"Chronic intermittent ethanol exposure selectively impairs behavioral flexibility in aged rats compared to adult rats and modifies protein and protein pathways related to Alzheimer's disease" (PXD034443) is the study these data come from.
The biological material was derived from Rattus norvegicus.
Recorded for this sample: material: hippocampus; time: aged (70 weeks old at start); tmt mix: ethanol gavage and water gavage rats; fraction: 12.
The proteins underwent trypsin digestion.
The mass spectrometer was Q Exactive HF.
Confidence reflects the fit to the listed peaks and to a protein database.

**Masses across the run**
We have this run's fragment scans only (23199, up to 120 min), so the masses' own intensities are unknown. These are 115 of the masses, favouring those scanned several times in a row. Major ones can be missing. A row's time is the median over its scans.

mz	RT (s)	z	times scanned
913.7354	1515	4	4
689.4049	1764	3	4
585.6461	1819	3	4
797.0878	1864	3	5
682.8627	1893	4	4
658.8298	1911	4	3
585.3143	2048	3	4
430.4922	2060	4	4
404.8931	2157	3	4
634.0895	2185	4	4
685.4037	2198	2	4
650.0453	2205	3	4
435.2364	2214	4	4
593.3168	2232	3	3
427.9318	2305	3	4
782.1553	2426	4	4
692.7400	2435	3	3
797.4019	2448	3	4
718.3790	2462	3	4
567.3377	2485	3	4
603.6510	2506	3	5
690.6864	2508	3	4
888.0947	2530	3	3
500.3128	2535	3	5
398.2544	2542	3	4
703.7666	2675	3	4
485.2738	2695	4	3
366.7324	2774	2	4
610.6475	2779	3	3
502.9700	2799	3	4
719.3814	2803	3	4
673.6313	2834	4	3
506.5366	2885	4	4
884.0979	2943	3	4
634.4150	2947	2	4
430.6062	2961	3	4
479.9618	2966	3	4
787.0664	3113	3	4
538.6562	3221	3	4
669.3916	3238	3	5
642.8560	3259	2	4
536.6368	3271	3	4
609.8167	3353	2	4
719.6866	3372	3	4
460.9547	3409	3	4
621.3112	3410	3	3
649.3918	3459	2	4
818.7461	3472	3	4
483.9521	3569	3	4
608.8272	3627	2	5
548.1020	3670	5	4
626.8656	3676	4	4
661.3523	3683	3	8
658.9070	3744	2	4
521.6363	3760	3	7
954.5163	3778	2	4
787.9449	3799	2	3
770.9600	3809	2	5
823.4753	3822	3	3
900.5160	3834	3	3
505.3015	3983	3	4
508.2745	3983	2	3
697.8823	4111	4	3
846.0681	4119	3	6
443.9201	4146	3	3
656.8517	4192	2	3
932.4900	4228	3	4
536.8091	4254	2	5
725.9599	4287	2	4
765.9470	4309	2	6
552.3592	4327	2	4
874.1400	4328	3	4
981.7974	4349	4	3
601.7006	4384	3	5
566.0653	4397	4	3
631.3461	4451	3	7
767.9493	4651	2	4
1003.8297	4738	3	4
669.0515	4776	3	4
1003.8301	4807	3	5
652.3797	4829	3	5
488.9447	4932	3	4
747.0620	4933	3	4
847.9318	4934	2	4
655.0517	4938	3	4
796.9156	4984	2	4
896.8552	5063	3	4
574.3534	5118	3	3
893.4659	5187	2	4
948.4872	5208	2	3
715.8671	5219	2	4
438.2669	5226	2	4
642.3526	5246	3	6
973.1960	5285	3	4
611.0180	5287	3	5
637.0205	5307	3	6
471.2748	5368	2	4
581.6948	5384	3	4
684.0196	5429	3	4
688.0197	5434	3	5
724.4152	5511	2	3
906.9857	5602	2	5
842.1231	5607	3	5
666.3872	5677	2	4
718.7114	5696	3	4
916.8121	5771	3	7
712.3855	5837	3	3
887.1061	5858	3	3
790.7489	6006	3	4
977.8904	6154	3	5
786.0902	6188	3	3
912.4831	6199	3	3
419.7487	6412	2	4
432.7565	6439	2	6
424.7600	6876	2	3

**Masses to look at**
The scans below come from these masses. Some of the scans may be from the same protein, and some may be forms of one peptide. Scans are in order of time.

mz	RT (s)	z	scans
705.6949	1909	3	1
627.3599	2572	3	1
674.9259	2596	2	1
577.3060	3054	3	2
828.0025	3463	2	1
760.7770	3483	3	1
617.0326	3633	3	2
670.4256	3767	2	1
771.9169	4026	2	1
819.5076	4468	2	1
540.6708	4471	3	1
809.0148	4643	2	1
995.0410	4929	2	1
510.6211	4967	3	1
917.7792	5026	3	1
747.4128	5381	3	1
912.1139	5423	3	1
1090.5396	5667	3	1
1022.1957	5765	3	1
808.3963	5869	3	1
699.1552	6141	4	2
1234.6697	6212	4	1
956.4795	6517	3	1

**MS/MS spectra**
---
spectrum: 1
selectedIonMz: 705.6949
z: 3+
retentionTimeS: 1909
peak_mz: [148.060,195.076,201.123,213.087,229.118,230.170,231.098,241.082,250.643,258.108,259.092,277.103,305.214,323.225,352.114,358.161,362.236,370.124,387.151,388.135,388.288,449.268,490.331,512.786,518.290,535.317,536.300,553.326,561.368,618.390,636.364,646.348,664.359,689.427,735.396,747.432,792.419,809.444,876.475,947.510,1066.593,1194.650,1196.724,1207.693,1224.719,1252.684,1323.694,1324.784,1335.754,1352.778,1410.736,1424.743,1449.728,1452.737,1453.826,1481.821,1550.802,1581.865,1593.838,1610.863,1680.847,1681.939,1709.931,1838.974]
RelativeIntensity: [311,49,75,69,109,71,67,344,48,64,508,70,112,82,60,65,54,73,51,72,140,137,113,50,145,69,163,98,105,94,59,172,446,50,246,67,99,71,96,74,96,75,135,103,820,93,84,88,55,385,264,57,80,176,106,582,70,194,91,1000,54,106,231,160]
Labelled peaks: 148.060 = y1, 201.123 = EV-28 internal, 229.118 = EV internal, 258.108 = QE internal, 259.092 = y2-18, 277.103 = y2, 305.214 = intact tag, 358.161 = EEV internal, 362.236 = b1, 387.151 = QEE internal, 388.135 = y3-18, 449.268 = b2, 490.331 = GK(+304.21) internal, 518.290 = b3-18, 536.300 = b3, 561.368 = K(+304.21)Q internal, 618.390 = GK(+304.21)Q internal, 636.364 = a4, 646.348 = b4-18, 664.359 = b4, 689.427 = QAGK(+304.21) internal, 735.396 = b5, 747.432 = GK(+304.21)QE internal, 792.419 = b6, 1196.724 = a7, 1207.693 = b7-17, 1224.719 = b7, 1324.784 = a8, 1335.754 = b8-17, 1352.778 = b8, 1453.826 = a9, 1481.821 = b9, 1593.838 = b10-17, 1610.863 = b10, 1681.939 = a11, 1709.931 = b11, 1838.974 = b12
Peptide matches:
* (+304.21)-GSSQAGK(+304.21)QEEVEEE 99%
Source protein: Choline transporter-like protein (Slc44a2, A0A8L2QQY0)

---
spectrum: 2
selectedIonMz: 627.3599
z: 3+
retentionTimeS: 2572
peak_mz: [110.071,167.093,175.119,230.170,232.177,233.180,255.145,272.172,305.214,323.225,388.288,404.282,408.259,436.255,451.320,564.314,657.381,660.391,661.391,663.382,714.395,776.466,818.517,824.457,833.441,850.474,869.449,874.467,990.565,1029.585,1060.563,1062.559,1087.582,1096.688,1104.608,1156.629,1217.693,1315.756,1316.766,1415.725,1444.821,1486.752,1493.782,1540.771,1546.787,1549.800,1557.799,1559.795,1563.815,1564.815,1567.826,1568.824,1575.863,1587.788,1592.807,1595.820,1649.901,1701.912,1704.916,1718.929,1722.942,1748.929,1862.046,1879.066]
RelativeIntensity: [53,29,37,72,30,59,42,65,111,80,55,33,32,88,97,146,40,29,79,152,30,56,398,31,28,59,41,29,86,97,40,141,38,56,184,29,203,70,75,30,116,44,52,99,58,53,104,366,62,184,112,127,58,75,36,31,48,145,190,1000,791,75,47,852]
Labelled peaks: 175.119 = y1, 255.145 = y2-17, 272.172 = y2, 305.214 = intact tag, 408.259 = a1, 436.255 = b1, 564.314 = b2, 663.382 = b3, 714.395 = y11-17(2+), 776.466 = b4, 818.517 = y5, 990.565 = y7, 1062.559 = b7, 1087.582 = y8-17, 1104.608 = y8, 1217.693 = y9, 1316.766 = y10, 1444.821 = y11
Peptide matches:
* (+304.21)-MQVLNGN(+0.98)GGK(+304.21)PR 99%
Source protein: Connector enhancer of kinase suppressor of ras 2 (Cnksr2, Q9Z1T4)

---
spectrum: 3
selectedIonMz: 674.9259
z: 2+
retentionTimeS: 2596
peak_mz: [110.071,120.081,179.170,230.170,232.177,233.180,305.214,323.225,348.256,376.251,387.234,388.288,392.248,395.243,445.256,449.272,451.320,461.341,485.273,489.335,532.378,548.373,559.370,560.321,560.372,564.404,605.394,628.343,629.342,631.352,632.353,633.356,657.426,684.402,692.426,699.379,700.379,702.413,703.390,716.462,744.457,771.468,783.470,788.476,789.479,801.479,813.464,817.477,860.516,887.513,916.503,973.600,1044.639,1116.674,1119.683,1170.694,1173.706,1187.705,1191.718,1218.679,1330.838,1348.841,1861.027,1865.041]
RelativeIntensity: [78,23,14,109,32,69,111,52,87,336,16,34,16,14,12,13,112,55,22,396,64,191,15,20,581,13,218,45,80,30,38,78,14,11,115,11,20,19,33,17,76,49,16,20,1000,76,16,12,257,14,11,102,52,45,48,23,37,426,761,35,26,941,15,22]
Labelled peaks: 305.214 = intact tag, 348.256 = a1, 376.251 = b1, 395.243 = y5(2+), 451.320 = y1, 461.341 = a2, 489.335 = b2, 532.378 = a3, 548.373 = y2, 560.372 = b3, 605.394 = y3, 657.426 = b4, 692.426 = y4, 716.462 = a5, 744.457 = b5, 771.468 = y5-18, 783.470 = b6-18, 789.479 = y5, 801.479 = b6, 860.516 = y6, 973.600 = y7, 1348.841 = prec
Peptide matches:
* (+304.21)-ALAPSGPK(+304.21) 99%
Source protein: Xaa-Pro dipeptidase (Pepd, Q5I0D7)

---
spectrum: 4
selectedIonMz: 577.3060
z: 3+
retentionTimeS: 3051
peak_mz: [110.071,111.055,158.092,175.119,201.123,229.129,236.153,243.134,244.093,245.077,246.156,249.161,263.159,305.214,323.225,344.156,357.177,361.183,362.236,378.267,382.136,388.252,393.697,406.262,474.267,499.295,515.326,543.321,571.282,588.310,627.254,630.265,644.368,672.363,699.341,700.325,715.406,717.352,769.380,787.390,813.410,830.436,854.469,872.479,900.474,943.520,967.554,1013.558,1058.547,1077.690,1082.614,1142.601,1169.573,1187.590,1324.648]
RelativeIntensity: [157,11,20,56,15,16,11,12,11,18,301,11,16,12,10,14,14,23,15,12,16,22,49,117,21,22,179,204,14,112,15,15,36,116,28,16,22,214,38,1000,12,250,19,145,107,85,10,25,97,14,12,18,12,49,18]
Labelled peaks: 110.071 = imm. H, 158.092 = y1-17, 175.119 = y1, 229.129 = y2-17, 243.134 = LE internal, 244.093 = EN internal, 245.077 = ED internal, 246.156 = y2, 263.159 = b2-18(2+), 305.214 = intact tag, 344.156 = y3-17, 357.177 = LEN internal, 361.183 = y3, 378.267 = a1, 382.136 = HED internal, 406.262 = b1, 474.267 = y4, 515.326 = a2, 543.321 = b2, 571.282 = y5-17, 588.310 = y5, 644.368 = a3, 672.363 = b3, 699.341 = y6-18, 700.325 = y6-17, 717.352 = y6, 769.380 = b4-18, 787.390 = b4, 813.410 = y7-17, 830.436 = y7, 872.479 = a5, 900.474 = b5, 943.520 = y8, 1013.558 = b6, 1058.547 = y9, 1142.601 = b7, 1169.573 = y10-18, 1187.590 = y10, 1324.648 = y11
Peptide matches:
* (+304.21)-THEDILENLDAR 99%
Source protein: 3-mercaptopyruvate sulfurtransferase (Mpst, P97532)

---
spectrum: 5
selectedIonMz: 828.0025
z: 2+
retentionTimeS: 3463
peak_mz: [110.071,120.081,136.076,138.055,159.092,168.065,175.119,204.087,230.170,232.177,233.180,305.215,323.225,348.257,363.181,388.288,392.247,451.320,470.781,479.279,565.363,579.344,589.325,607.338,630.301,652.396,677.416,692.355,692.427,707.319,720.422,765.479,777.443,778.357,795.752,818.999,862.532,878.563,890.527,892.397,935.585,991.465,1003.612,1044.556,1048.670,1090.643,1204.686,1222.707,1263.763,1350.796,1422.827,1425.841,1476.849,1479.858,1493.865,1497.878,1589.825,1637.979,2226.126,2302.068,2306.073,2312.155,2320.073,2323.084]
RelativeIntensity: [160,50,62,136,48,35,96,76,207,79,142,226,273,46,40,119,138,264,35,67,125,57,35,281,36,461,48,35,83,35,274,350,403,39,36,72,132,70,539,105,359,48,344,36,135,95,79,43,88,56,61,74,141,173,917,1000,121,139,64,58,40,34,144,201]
Labelled peaks: 305.215 = intact tag, 392.247 = b1, 451.320 = y1, 479.279 = b2, 565.363 = y2, 579.344 = a3, 589.325 = b3-18, 607.338 = b3, 652.396 = y3, 692.427 = a4, 720.422 = b4, 765.479 = y4, 777.443 = b5, 818.999 = prec-18(2+), 862.532 = a6, 878.563 = y5, 890.527 = b6, 935.585 = y6, 1003.612 = b7, 1048.670 = y7, 1090.643 = b8, 1204.686 = b9, 1263.763 = y9
Peptide matches:
* (+304.21)-SSQLGIISNK(+304.21) 99%
Source protein: Nonsense-mediated mRNA decay factor (Smg7, D4ACJ3)

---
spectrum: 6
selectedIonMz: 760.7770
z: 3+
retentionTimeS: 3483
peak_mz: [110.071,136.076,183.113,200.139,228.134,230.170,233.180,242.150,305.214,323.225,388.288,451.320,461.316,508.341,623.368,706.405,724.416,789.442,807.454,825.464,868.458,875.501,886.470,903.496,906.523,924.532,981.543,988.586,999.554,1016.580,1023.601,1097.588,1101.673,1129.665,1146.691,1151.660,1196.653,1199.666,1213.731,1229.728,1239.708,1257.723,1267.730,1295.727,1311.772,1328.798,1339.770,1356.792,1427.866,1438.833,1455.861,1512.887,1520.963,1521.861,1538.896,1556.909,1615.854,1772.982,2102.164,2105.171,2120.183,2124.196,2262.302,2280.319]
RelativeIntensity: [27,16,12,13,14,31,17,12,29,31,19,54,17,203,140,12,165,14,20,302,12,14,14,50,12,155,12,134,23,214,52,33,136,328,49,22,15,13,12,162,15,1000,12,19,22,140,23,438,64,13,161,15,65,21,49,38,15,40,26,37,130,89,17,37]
Labelled peaks: 200.139 = QV-28 internal, 228.134 = QV internal, 242.150 = IQ internal, 305.214 = intact tag, 451.320 = y1, 461.316 = b1, 508.341 = y2, 623.368 = y3, 706.405 = y4-18, 724.416 = y4, 807.454 = y5-18, 825.464 = y5, 875.501 = a6, 886.470 = b6-17, 903.496 = b6, 906.523 = y6-18, 924.532 = y6, 988.586 = a7, 999.554 = b7-17, 1016.580 = b7, 1023.601 = y7, 1101.673 = a8, 1129.665 = b8, 1151.660 = y8, 1229.728 = a9, 1239.708 = b9-18, 1257.723 = b9, 1328.798 = a10, 1339.770 = b10-17, 1356.792 = b10, 1427.866 = a11, 1438.833 = b11-17, 1455.861 = b11, 1538.896 = b12-18, 1556.909 = b12, 1772.982 = b14, 2280.319 = prec
Peptide matches:
* (+304.21)-RPNSGSLIQVVTTDGK(+304.21) 99%
Source protein: Dihydropteridine reductase (Qdpr, P11348)

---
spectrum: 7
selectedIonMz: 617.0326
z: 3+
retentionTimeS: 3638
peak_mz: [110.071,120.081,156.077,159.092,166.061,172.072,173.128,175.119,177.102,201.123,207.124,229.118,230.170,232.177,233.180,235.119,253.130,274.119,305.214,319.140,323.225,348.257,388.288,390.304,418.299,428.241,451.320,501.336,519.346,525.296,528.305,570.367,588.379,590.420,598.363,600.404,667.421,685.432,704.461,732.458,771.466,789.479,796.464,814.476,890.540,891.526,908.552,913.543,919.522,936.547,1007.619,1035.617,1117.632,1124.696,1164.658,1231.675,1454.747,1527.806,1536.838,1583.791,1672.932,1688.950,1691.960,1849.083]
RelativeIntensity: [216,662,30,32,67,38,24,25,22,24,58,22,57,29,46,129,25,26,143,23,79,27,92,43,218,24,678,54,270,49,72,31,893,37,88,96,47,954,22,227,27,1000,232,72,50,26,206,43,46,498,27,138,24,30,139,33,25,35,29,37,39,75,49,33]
Labelled peaks: 110.071 = imm. H, 120.081 = imm. F, 172.072 = NG internal, 173.128 = TV-28 internal, 201.123 = TV internal, 207.124 = PH-28 internal, 229.118 = VE internal, 235.119 = PH internal, 305.214 = intact tag, 319.140 = NGF internal, 390.304 = a1, 418.299 = b1, 451.320 = y1, 501.336 = b2-18, 519.346 = b2, 570.367 = y2-18, 588.379 = y2, 590.420 = a3, 600.404 = b3-18, 667.421 = y3-18, 685.432 = y3, 704.461 = a4, 732.458 = b4, 771.466 = b5-18, 789.479 = b5, 796.464 = y4-18, 814.476 = y4, 908.552 = a6, 913.543 = y5, 919.522 = b6-17, 936.547 = b6, 1007.619 = a7, 1035.617 = b7, 1117.632 = y7, 1164.658 = b8, 1231.675 = y8, 1849.083 = prec
Peptide matches:
* (+304.21)-LTVNGFVEPHK(+304.21) 99%
Source protein: Importin N-terminal domain-containing protein (Ipo11, A0ABK0LEZ4)

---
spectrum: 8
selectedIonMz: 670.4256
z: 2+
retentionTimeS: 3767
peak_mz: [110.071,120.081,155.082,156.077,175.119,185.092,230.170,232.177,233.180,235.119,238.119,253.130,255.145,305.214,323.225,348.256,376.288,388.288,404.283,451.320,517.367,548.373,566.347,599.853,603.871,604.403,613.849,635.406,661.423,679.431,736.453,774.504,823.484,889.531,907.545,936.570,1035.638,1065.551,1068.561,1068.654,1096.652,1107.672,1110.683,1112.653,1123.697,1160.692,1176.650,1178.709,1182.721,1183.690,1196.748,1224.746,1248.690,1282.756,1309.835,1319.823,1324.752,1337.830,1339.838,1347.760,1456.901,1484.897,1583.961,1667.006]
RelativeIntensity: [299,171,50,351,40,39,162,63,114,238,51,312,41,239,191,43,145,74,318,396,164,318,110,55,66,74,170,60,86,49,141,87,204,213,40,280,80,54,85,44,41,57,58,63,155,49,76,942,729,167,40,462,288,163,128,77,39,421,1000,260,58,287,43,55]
Labelled peaks: 305.214 = intact tag, 376.288 = a1, 404.283 = b1, 451.320 = y1, 517.367 = b2, 566.347 = y2, 604.403 = b3, 661.423 = b4, 679.431 = y3, 736.453 = y4, 774.504 = b5, 823.484 = y5, 889.531 = b6, 936.570 = y6, 1339.838 = prec
Peptide matches:
* (+304.21)-VLSGLDK(+304.21) 99%
Source protein: Elongation factor-like GTPase 1 (Efl1, A6JCK4)

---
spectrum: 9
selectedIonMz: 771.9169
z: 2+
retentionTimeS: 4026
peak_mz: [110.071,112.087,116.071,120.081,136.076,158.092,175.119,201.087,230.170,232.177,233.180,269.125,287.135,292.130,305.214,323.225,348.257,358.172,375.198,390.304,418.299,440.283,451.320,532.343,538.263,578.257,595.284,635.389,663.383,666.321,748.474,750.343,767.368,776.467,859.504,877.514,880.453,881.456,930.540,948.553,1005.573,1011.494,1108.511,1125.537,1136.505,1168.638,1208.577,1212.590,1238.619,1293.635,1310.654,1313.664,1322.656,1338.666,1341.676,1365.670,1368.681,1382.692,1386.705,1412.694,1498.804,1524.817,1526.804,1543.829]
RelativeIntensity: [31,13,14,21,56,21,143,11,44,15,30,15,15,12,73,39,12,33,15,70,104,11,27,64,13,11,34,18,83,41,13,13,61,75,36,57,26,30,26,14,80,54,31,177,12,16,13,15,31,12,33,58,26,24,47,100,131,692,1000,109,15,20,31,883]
Labelled peaks: 112.087 = imm. R-17, 136.076 = imm. Y, 158.092 = y1-17, 175.119 = y1, 287.135 = y2-17, 292.130 = AGY internal, 305.214 = intact tag, 358.172 = y3-17, 375.198 = y3, 390.304 = a1, 418.299 = b1, 532.343 = b2, 538.263 = y4, 578.257 = y5-17, 595.284 = y5, 635.389 = a3, 663.383 = b3, 666.321 = y6, 748.474 = a4, 750.343 = y7-17, 767.368 = y7, 776.467 = b4, 859.504 = b5-18, 877.514 = b5, 880.453 = y8, 930.540 = b6-18, 948.553 = b6, 1005.573 = b7, 1011.494 = y9, 1108.511 = y10-17, 1125.537 = y10, 1168.638 = b8
Peptide matches:
* (+304.21)-INMLTAGYAER 99%
Source protein: Connector enhancer of kinase suppressor of ras 2 (Cnksr2, Q9Z1T4)

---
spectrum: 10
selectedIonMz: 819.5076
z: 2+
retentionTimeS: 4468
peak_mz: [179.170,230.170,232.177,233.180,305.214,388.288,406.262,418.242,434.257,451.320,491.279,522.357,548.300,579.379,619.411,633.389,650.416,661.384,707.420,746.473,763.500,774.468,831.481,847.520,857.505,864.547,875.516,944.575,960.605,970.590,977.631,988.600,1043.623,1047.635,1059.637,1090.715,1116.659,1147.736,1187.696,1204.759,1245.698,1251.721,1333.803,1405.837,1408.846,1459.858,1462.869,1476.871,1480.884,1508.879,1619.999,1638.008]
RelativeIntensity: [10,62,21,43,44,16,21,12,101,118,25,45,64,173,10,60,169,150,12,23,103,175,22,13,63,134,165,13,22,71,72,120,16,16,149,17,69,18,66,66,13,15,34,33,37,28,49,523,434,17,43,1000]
Labelled peaks: 305.214 = intact tag, 406.262 = a1, 434.257 = b1, 451.320 = y1, 491.279 = b2, 522.357 = y2, 548.300 = b3, 579.379 = y3, 633.389 = y4-17, 650.416 = y4, 661.384 = b4, 746.473 = y5-17, 763.500 = y5, 774.468 = b5, 847.520 = y6-17, 857.505 = b6-18, 864.547 = y6, 875.516 = b6, 960.605 = y7-17, 970.590 = b7-18, 977.631 = y7, 988.600 = b7, 1059.637 = b8, 1090.715 = y8, 1116.659 = b9, 1147.736 = y9, 1187.696 = b10, 1204.759 = y10, 1638.008 = prec
Peptide matches:
* (+304.21)-EGGLLTLAGAK(+304.21) 99%
Source protein: Dihydropteridine reductase (Qdpr, P11348)

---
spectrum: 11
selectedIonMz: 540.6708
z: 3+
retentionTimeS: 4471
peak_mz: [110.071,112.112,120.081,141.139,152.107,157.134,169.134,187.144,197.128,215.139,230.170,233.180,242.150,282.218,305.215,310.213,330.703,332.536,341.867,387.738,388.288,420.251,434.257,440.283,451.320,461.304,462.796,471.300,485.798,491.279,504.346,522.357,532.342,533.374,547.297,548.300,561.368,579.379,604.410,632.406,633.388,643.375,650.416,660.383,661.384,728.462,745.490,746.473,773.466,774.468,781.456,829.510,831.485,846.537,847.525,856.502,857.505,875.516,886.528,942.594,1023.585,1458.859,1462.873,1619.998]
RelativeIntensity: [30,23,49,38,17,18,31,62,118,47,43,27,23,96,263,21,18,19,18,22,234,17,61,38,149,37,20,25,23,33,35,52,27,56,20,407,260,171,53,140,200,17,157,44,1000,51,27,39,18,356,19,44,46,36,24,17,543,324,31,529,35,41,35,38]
Labelled peaks: none
Peptide matches: no peptide assigned

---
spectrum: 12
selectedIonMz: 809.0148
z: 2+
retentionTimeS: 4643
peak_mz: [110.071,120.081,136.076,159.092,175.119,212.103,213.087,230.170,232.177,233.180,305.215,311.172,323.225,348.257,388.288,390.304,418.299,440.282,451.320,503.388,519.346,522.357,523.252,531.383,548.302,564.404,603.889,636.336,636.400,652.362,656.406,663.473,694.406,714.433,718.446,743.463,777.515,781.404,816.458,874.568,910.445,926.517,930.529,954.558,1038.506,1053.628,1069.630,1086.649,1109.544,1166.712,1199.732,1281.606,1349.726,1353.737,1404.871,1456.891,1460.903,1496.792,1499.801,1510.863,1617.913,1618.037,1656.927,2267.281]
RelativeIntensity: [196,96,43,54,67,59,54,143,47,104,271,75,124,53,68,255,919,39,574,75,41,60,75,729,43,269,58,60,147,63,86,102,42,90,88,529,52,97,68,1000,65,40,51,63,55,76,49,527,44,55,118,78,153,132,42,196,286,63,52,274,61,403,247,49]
Labelled peaks: 212.103 = PN internal, 213.087 = PD internal, 305.215 = intact tag, 311.172 = PNV internal, 390.304 = a1, 418.299 = b1, 451.320 = y1, 503.388 = a2, 523.252 = PDPNV internal, 531.383 = b2, 564.404 = y2, 636.336 = PDPNVI internal, 663.473 = y3, 743.463 = b4, 777.515 = y4, 874.568 = y5, 954.558 = b6, 1053.628 = b7, 1069.630 = y7-17, 1086.649 = y7, 1166.712 = b8, 1199.732 = y8
Peptide matches:
* (+304.21)-IIPDPNVIK(+304.21) 99%
Source protein: ATP-dependent RNA helicase DDX25 (Ddx25, Q9QY16)

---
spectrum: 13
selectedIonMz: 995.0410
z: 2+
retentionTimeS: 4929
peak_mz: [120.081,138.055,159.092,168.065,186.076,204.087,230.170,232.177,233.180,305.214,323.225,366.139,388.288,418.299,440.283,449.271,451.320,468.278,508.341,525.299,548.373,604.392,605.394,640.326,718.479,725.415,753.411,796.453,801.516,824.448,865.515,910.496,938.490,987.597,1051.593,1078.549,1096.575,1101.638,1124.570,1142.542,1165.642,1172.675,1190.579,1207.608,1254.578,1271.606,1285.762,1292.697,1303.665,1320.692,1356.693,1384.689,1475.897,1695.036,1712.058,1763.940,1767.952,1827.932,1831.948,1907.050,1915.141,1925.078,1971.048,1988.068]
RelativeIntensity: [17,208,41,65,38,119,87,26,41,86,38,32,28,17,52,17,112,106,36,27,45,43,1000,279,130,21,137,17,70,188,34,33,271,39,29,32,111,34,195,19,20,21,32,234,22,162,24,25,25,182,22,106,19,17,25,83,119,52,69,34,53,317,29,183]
Labelled peaks: 159.092 = imm. W, 305.214 = intact tag, 440.283 = a1, 451.320 = y1, 468.278 = b1, 508.341 = y2, 525.299 = b2, 605.394 = y3, 640.326 = b3, 718.479 = y4, 725.415 = a4, 753.411 = b4, 796.453 = a5, 801.516 = y5-64, 824.448 = b5, 865.515 = y5, 910.496 = a6, 938.490 = b6, 987.597 = y6-64, 1051.593 = y6, 1096.575 = a7, 1101.638 = y7-64, 1124.570 = b7, 1165.642 = y7, 1172.675 = y8-64, 1207.608 = b8-64, 1254.578 = b8-17, 1271.606 = b8, 1285.762 = y9-64, 1320.692 = b9-64, 1356.693 = a9, 1384.689 = b9
Peptide matches:
* (+304.21)-YGDLANWM(+15.99)IPGK(+304.21) 99%
Source protein: Succinyl-CoA:3-ketoacid coenzyme A transferase 1, mitochondrial (Oxct1, B2GV06)

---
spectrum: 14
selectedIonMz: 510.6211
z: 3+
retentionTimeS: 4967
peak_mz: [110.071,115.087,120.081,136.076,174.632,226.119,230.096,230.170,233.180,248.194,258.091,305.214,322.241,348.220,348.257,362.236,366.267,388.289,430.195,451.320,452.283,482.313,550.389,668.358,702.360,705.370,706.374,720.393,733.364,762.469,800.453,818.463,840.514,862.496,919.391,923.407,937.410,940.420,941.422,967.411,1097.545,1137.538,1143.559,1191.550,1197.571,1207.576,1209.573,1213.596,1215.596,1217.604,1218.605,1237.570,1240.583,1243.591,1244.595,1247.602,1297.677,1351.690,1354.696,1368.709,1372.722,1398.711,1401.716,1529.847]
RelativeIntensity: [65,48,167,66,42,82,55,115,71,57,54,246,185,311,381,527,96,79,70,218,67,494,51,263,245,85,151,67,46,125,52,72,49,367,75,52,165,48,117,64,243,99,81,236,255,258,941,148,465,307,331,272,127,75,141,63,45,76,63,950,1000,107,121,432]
Labelled peaks: none
Peptide matches: unassigned

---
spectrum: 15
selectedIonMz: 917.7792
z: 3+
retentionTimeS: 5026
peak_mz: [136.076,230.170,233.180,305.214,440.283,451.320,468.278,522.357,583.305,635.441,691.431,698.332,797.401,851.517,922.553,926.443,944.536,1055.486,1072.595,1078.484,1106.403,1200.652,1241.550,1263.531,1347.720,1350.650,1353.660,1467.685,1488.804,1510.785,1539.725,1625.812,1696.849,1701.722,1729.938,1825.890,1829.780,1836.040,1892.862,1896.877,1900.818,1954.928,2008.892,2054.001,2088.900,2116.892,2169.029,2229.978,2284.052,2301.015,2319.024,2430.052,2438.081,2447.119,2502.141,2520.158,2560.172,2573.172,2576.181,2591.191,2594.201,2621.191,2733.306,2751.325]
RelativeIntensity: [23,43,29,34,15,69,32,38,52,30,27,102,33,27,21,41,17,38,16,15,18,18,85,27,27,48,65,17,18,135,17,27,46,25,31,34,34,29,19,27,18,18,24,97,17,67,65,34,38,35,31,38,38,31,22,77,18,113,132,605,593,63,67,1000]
Labelled peaks: none
Peptide matches: no peptide assigned

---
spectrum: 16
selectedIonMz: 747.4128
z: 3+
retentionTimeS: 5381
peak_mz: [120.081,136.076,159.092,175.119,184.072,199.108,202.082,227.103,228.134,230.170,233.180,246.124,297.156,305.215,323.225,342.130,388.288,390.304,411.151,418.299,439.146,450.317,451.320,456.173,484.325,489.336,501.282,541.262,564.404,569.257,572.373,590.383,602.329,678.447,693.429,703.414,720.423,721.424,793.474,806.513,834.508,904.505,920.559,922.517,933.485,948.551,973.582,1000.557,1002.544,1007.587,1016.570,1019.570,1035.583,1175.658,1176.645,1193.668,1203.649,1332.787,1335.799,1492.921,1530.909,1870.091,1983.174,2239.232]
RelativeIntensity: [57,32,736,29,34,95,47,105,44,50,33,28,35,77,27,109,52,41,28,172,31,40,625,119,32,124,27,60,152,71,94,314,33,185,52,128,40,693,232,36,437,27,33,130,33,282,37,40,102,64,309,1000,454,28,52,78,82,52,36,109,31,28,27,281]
Labelled peaks: 159.092 = imm. W, 184.072 = NS-18 internal, 199.108 = PE-28 internal, 202.082 = NS internal, 227.103 = PE internal, 228.134 = LN internal, 305.215 = intact tag, 342.130 = PED internal, 390.304 = a1, 418.299 = b1, 451.320 = y1, 456.173 = PEDN internal, 489.336 = b2, 501.282 = y6-18(2+), 564.404 = y2, 569.257 = PEDNI internal, 572.373 = b3-18, 590.383 = b3, 678.447 = y3, 693.429 = a4, 703.414 = b4-18, 721.424 = b4, 793.474 = y4, 806.513 = a5, 834.508 = b5, 904.505 = y5-18, 920.559 = a6, 922.517 = y5, 948.551 = b6, 1002.544 = y6-17, 1007.587 = a7, 1019.570 = y6, 1035.583 = b7, 1203.649 = b8-18
Peptide matches:
* (+304.21)-IATMLNSWPEDNIK(+304.21) 99%
Source protein: Malic enzyme (Me3, A0A0G2K4C6)

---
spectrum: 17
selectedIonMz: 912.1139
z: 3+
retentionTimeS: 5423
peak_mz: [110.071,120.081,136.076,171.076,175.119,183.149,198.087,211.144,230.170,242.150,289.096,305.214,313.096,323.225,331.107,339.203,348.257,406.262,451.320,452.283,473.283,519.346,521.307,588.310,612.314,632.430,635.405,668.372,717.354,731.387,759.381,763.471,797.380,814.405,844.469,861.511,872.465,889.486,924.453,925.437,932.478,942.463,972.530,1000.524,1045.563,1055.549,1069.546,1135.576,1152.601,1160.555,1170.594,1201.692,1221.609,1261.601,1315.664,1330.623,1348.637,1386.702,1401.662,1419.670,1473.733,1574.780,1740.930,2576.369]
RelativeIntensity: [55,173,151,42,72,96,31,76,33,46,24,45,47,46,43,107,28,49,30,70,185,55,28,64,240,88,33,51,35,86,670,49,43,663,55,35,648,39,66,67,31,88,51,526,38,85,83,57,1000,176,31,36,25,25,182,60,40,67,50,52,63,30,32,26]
Labelled peaks: 120.081 = imm. F, 136.076 = imm. Y, 175.119 = y1, 183.149 = PL-28 internal, 211.144 = PL internal, 242.150 = LQ internal, 289.096 = QC(+57.02) internal, 305.214 = intact tag, 339.203 = PLQ internal, 452.283 = b1, 473.283 = y4, 588.310 = y5, 612.314 = b2, 717.354 = y6, 731.387 = a3, 759.381 = b3, 797.380 = y7-17, 814.405 = y7, 844.469 = a4, 872.465 = b4, 924.453 = y8-18, 925.437 = y8-17, 942.463 = y8, 972.530 = a5, 1000.524 = b5, 1055.549 = y9, 1135.576 = y10-17, 1152.601 = y10, 1160.555 = b6, 1261.601 = b7, 1315.664 = y11, 1330.623 = b8-18, 1348.637 = b8, 1386.702 = y12, 1401.662 = b9-18, 1419.670 = b9, 1473.733 = y13, 1574.780 = y14
Peptide matches:
* (+304.21)-FC(+57.02)FLQC(+57.02)TSAYPLQPEDANLR 99%
Source protein: N-acetylneuraminate-9-phosphate synthase (Nans, A0A8I6GKW3)

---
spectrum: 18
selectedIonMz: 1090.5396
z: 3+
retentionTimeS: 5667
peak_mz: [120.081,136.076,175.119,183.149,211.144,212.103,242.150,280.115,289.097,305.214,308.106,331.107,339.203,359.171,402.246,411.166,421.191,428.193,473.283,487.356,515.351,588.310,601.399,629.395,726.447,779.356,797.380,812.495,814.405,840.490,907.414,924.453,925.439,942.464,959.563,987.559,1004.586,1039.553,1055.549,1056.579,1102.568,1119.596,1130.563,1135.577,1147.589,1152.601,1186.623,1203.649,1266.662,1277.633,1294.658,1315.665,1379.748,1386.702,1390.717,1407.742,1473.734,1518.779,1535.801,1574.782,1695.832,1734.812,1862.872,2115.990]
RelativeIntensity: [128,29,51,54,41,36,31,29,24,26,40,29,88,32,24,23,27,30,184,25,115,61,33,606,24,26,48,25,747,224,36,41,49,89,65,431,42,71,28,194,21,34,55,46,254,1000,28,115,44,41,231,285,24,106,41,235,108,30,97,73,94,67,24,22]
Against scan 17, this peptide measures about 535.28 Da heavier. Recurring here: scan 17's y7, y8, y9, y10, y11, y12, y13 and y14. Shifted by that mass: scan 17's b1 to 987.559 (b6 here), b2 to 1147.589 (b7 here), b3 to 1294.658 (b8 here), b4 to 1407.742 (b9 here), b5 to 1535.801 (b10 here).
Labelled peaks: 120.081 = imm. F, 136.076 = imm. Y, 175.119 = y1, 183.149 = PL-28 internal, 211.144 = PL internal, 212.103 = NP internal, 242.150 = LQ internal, 289.097 = QC(+57.02) internal, 305.214 = intact tag, 308.106 = FC(+57.02) internal, 339.203 = PLQ internal, 359.171 = PNF internal, 402.246 = y3, 421.191 = C(+57.02)FL internal, 473.283 = y4, 487.356 = a2, 515.351 = b2, 588.310 = y5, 601.399 = a3, 629.395 = b3, 726.447 = b4, 779.356 = PNFC(+57.02)FL internal, 797.380 = y7-17, 812.495 = a5, 814.405 = y7, 840.490 = b5, 924.453 = y8-18, 925.439 = y8-17, 942.464 = y8, 959.563 = a6, 987.559 = b6, 1055.549 = y9, 1119.596 = a7, 1130.563 = b7-17, 1135.577 = y10-17, 1147.589 = b7, 1152.601 = y10, 1266.662 = a8, 1277.633 = b8-17, 1294.658 = b8, 1315.665 = y11, 1379.748 = a9, 1386.702 = y12, 1390.717 = b9-17, 1407.742 = b9, 1473.734 = y13, 1518.779 = b10-17, 1535.801 = b10, 1574.782 = y14, 1695.832 = b11, 1734.812 = y15, 1862.872 = y16
Peptide matches:
* (+304.21)-PLNPNFC(+57.02)FLQC(+57.02)TSAYPLQPEDANLR 99%
Source protein: N-acetylneuraminate-9-phosphate synthase (Nans, A0A8I6GKW3)

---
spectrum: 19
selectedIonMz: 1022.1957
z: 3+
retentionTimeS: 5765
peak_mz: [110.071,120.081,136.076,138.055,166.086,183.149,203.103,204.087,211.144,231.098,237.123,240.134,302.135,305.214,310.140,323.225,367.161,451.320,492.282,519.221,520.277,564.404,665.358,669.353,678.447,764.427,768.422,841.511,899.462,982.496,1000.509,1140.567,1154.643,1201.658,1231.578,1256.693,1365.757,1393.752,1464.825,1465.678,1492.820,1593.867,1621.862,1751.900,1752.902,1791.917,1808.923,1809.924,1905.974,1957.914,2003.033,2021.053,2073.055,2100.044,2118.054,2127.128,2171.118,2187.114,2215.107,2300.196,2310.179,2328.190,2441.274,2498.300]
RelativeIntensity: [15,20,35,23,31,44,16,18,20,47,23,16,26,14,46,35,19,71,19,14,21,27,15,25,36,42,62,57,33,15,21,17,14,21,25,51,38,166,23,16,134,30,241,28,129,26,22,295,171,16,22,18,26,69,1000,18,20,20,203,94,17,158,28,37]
Labelled peaks: none
Peptide matches: unidentified

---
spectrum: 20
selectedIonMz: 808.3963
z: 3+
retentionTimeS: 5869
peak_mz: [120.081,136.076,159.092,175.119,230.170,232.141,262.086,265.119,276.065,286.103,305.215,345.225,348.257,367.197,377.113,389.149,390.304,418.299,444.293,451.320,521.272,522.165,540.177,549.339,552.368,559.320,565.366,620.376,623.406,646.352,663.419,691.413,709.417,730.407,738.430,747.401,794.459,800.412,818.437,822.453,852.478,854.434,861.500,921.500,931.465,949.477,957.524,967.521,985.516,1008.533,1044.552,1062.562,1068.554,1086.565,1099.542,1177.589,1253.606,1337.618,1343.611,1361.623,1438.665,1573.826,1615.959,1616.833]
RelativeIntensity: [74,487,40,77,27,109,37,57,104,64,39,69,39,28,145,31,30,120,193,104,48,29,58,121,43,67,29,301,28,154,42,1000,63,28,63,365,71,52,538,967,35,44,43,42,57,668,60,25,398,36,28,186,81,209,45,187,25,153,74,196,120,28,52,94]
Labelled peaks: 136.076 = imm. Y, 175.119 = y1, 232.141 = y2, 262.086 = TC(+57.02) internal, 265.119 = YT internal, 276.065 = C(+57.02)D internal, 305.215 = intact tag, 345.225 = y3, 377.113 = TC(+57.02)D internal, 389.149 = C(+57.02)DI internal, 390.304 = a1, 418.299 = b1, 444.293 = y4, 540.177 = YTC(+57.02)D internal, 549.339 = b2, 559.320 = y5, 620.376 = b3, 646.352 = y6, 663.419 = a4, 691.413 = b4, 747.401 = y7, 794.459 = a5, 818.437 = y8, 822.453 = b5, 931.465 = y9-18, 949.477 = y9, 957.524 = a6, 985.516 = b6, 1044.552 = y10-18, 1062.562 = y10, 1068.554 = b7-18, 1086.565 = b7, 1177.589 = y11, 1337.618 = y12, 1343.611 = b9-18, 1361.623 = b9, 1438.665 = y13
Peptide matches:
* (+304.21)-LMAAMYTC(+57.02)DIMATSDVLGR 99%
Source protein: Elongation factor-like GTPase 1 (Efl1, A6JCK4)

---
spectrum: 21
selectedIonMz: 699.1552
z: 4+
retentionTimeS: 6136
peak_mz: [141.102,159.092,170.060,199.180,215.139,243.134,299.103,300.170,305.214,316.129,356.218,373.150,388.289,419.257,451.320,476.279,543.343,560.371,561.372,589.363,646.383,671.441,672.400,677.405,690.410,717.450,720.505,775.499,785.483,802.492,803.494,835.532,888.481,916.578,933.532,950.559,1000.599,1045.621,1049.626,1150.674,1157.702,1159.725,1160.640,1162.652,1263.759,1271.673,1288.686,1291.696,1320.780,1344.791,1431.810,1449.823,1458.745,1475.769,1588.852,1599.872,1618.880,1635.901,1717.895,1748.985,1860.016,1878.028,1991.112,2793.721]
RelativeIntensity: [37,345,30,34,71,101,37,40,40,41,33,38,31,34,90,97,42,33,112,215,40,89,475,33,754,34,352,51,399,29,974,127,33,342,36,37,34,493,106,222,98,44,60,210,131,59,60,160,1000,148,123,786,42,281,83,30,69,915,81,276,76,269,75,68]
Labelled peaks: 159.092 = imm. W, 215.139 = LT internal, 243.134 = IE internal, 300.170 = LW internal, 305.214 = intact tag, 316.129 = WE internal, 356.218 = LIE internal, 373.150 = WEG internal, 419.257 = b1, 451.320 = y1, 476.279 = b2, 561.372 = a3, 589.363 = b3, 672.400 = b4-18, 690.410 = b4, 720.505 = y3, 775.499 = a5, 785.483 = b5-18, 803.494 = b5, 835.532 = y4, 916.578 = b6, 933.532 = y5-17, 950.559 = y5, 1045.621 = b7, 1049.626 = y6, 1150.674 = y7, 1263.759 = y8, 1320.780 = y9, 1344.791 = b9, 1431.810 = y10-18, 1449.823 = y10, 1618.880 = y11-17, 1635.901 = y11, 1748.985 = y12, 1860.016 = y13-18, 1878.028 = y13, 1991.112 = y14
Peptide matches:
* (+304.21)-NGLTLIELWEGLTVDDIRK(+304.21) 99%
Source protein: Succinyl-CoA:3-ketoacid coenzyme A transferase 1, mitochondrial (Oxct1, B2GV06)

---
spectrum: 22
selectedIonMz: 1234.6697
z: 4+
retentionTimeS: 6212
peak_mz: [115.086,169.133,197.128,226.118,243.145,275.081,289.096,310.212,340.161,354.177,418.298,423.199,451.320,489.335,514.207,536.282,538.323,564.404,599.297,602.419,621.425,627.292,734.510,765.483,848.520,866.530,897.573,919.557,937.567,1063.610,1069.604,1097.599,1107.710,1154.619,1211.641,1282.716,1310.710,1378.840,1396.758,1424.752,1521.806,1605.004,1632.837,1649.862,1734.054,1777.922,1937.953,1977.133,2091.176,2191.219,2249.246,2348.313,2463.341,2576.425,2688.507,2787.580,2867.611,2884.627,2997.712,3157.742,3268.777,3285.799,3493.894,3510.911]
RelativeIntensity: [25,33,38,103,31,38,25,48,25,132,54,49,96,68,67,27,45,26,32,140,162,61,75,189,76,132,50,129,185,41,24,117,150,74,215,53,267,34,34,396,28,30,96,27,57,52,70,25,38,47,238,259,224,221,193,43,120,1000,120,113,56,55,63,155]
Labelled peaks: 169.133 = PV-28 internal, 197.128 = PV internal, 226.118 = PQ internal, 275.081 = C(+57.02)GG internal, 289.096 = QC(+57.02) internal, 310.212 = LPV internal, 340.161 = NPQ internal, 354.177 = PQQ internal, 418.298 = b1, 451.320 = y1, 489.335 = b2, 514.207 = PQQC(+57.02) internal, 538.323 = PVLLD internal, 564.404 = y2, 602.419 = b3, 621.425 = y3, 627.292 = PQQC(+57.02)L internal, 734.510 = y4, 765.483 = b4, 848.520 = b5-18, 866.530 = b5, 897.573 = y5, 919.557 = b6-18, 937.567 = b6, 1069.604 = a7, 1097.599 = b7, 1107.710 = y7, 1154.619 = b8, 1211.641 = b9, 1282.716 = a10, 1310.710 = b10, 1378.840 = y9, 1396.758 = a11, 1424.752 = b11, 1521.806 = b12, 1605.004 = y11, 1632.837 = b13-17, 1649.862 = b13, 1734.054 = y12, 1777.922 = b14, 1937.953 = b15, 1977.133 = y14, 2091.176 = y15, 2249.246 = y17, 2348.313 = y18, 2463.341 = y19, 2576.425 = y20, 2867.611 = y23-18, 3268.777 = y26-18, 3493.894 = y28-18
Peptide matches:
* (+304.21)-LALYTAC(+57.02)GGVNPQQC(+57.02)LPVLLDVGTNNEELLRDPLYIGLK(+304.21) 99%
Source protein: Malic enzyme (Me3, A0A0G2K4C6)

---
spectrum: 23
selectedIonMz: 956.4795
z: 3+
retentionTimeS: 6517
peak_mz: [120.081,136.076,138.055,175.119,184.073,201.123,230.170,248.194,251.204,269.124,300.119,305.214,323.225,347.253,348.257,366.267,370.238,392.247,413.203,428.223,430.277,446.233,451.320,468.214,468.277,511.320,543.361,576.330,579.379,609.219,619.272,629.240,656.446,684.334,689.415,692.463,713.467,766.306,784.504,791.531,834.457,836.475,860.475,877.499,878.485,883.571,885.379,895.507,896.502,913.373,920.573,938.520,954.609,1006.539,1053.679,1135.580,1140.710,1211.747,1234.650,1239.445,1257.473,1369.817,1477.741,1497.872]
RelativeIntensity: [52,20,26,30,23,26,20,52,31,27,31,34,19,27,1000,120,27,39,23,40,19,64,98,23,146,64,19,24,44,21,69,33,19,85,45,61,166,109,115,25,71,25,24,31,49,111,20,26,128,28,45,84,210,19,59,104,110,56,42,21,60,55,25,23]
Labelled peaks: 120.081 = imm. F, 136.076 = imm. Y, 175.119 = y1, 305.214 = intact tag, 430.277 = y4, 468.277 = b1, 543.361 = y5, 619.272 = b2, 656.446 = y6, 713.467 = y7, 766.306 = b3, 784.504 = y8, 883.571 = y9, 885.379 = a4, 913.373 = b4, 954.609 = y10, 1053.679 = y11, 1140.710 = y12, 1211.747 = y13, 1257.473 = b7, 1369.817 = y15, 1497.872 = y16
Peptide matches:
* (+304.21)-YC(+47.98)M(+15.99)FNDDIQGTASVAVAGILAALR 90%
Source protein: Malic enzyme (Me3, A0A0G2K4C6)

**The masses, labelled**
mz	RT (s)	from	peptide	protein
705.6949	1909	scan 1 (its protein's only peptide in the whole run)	(+304.21)-GSSQAGK(+304.21)QEEVEEE	Slc44a2 (rests on one peptide)
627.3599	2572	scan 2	(+304.21)-MQVLNGN(+0.98)GGK(+304.21)PR	Cnksr2
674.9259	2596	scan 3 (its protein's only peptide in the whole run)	(+304.21)-ALAPSGPK(+304.21)	Pepd (rests on one peptide)
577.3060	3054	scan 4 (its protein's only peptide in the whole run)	(+304.21)-THEDILENLDAR	Mpst (rests on one peptide)
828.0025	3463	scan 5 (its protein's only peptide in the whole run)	(+304.21)-SSQLGIISNK(+304.21)	Smg7 (rests on one peptide)
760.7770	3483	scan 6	(+304.21)-RPNSGSLIQVVTTDGK(+304.21)	Qdpr
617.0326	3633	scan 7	(+304.21)-LTVNGFVEPHK(+304.21)	Ipo11
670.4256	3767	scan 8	(+304.21)-VLSGLDK(+304.21)	Efl1
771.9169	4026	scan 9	(+304.21)-INMLTAGYAER	Cnksr2
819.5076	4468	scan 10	(+304.21)-EGGLLTLAGAK(+304.21)	Qdpr
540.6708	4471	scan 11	unknown	-
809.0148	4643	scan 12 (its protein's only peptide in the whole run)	(+304.21)-IIPDPNVIK(+304.21)	Ddx25 (rests on one peptide)
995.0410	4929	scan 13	(+304.21)-YGDLANWM(+15.99)IPGK(+304.21)	Oxct1
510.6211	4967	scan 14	unknown	-
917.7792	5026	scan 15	unknown	-
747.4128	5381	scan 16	(+304.21)-IATMLNSWPEDNIK(+304.21)	Me3
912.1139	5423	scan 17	(+304.21)-FC(+57.02)FLQC(+57.02)TSAYPLQPEDANLR	Nans
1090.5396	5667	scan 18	(+304.21)-PLNPNFC(+57.02)FLQC(+57.02)TSAYPLQPEDANLR	Nans
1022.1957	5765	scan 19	unknown	-
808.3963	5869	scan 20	(+304.21)-LMAAMYTC(+57.02)DIMATSDVLGR	Efl1
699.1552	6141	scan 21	(+304.21)-NGLTLIELWEGLTVDDIRK(+304.21)	Oxct1
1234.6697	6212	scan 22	(+304.21)-LALYTAC(+57.02)GGVNPQQC(+57.02)LPVLLDVGTNNEELLRDPLYIGLK(+304.21)	Me3
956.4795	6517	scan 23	(+304.21)-YC(+47.98)M(+15.99)FNDDIQGTASVAVAGILAALR	Me3

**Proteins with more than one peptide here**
- Scans 2 and 9: 2 peptides of Connector enhancer of kinase suppressor of ras 2 (Cnksr2, Q9Z1T4). These scans cover residues 664-674 and 832-843 of its 1032 residues.
- Scans 6 and 10: 2 peptides of Dihydropteridine reductase (Qdpr, P11348). These scans cover residues 125-135 and 218-233 of its 241 residues.
- Scans 8 and 20: 2 peptides of Elongation factor-like GTPase 1 (Efl1, A6JCK4). These scans cover residues 2-8 and 987-1005 of its 1127 residues.
- Scans 13 and 21: 2 peptides of Succinyl-CoA:3-ketoacid coenzyme A transferase 1, mitochondrial (Oxct1, B2GV06). These scans cover residues 407-418 and 482-500 of its 520 residues.
- Scans 16, 22 and 23: 3 peptides of Malic enzyme (Me3, A0A0G2K4C6). These scans cover residues 168-181, 263-301 and 352-375 of its 658 residues.
- Scans 17 and 18: 2 peptides of N-acetylneuraminate-9-phosphate synthase (Nans, A0A8I6GKW3). These scans cover residues 174-198 of its 363 residues.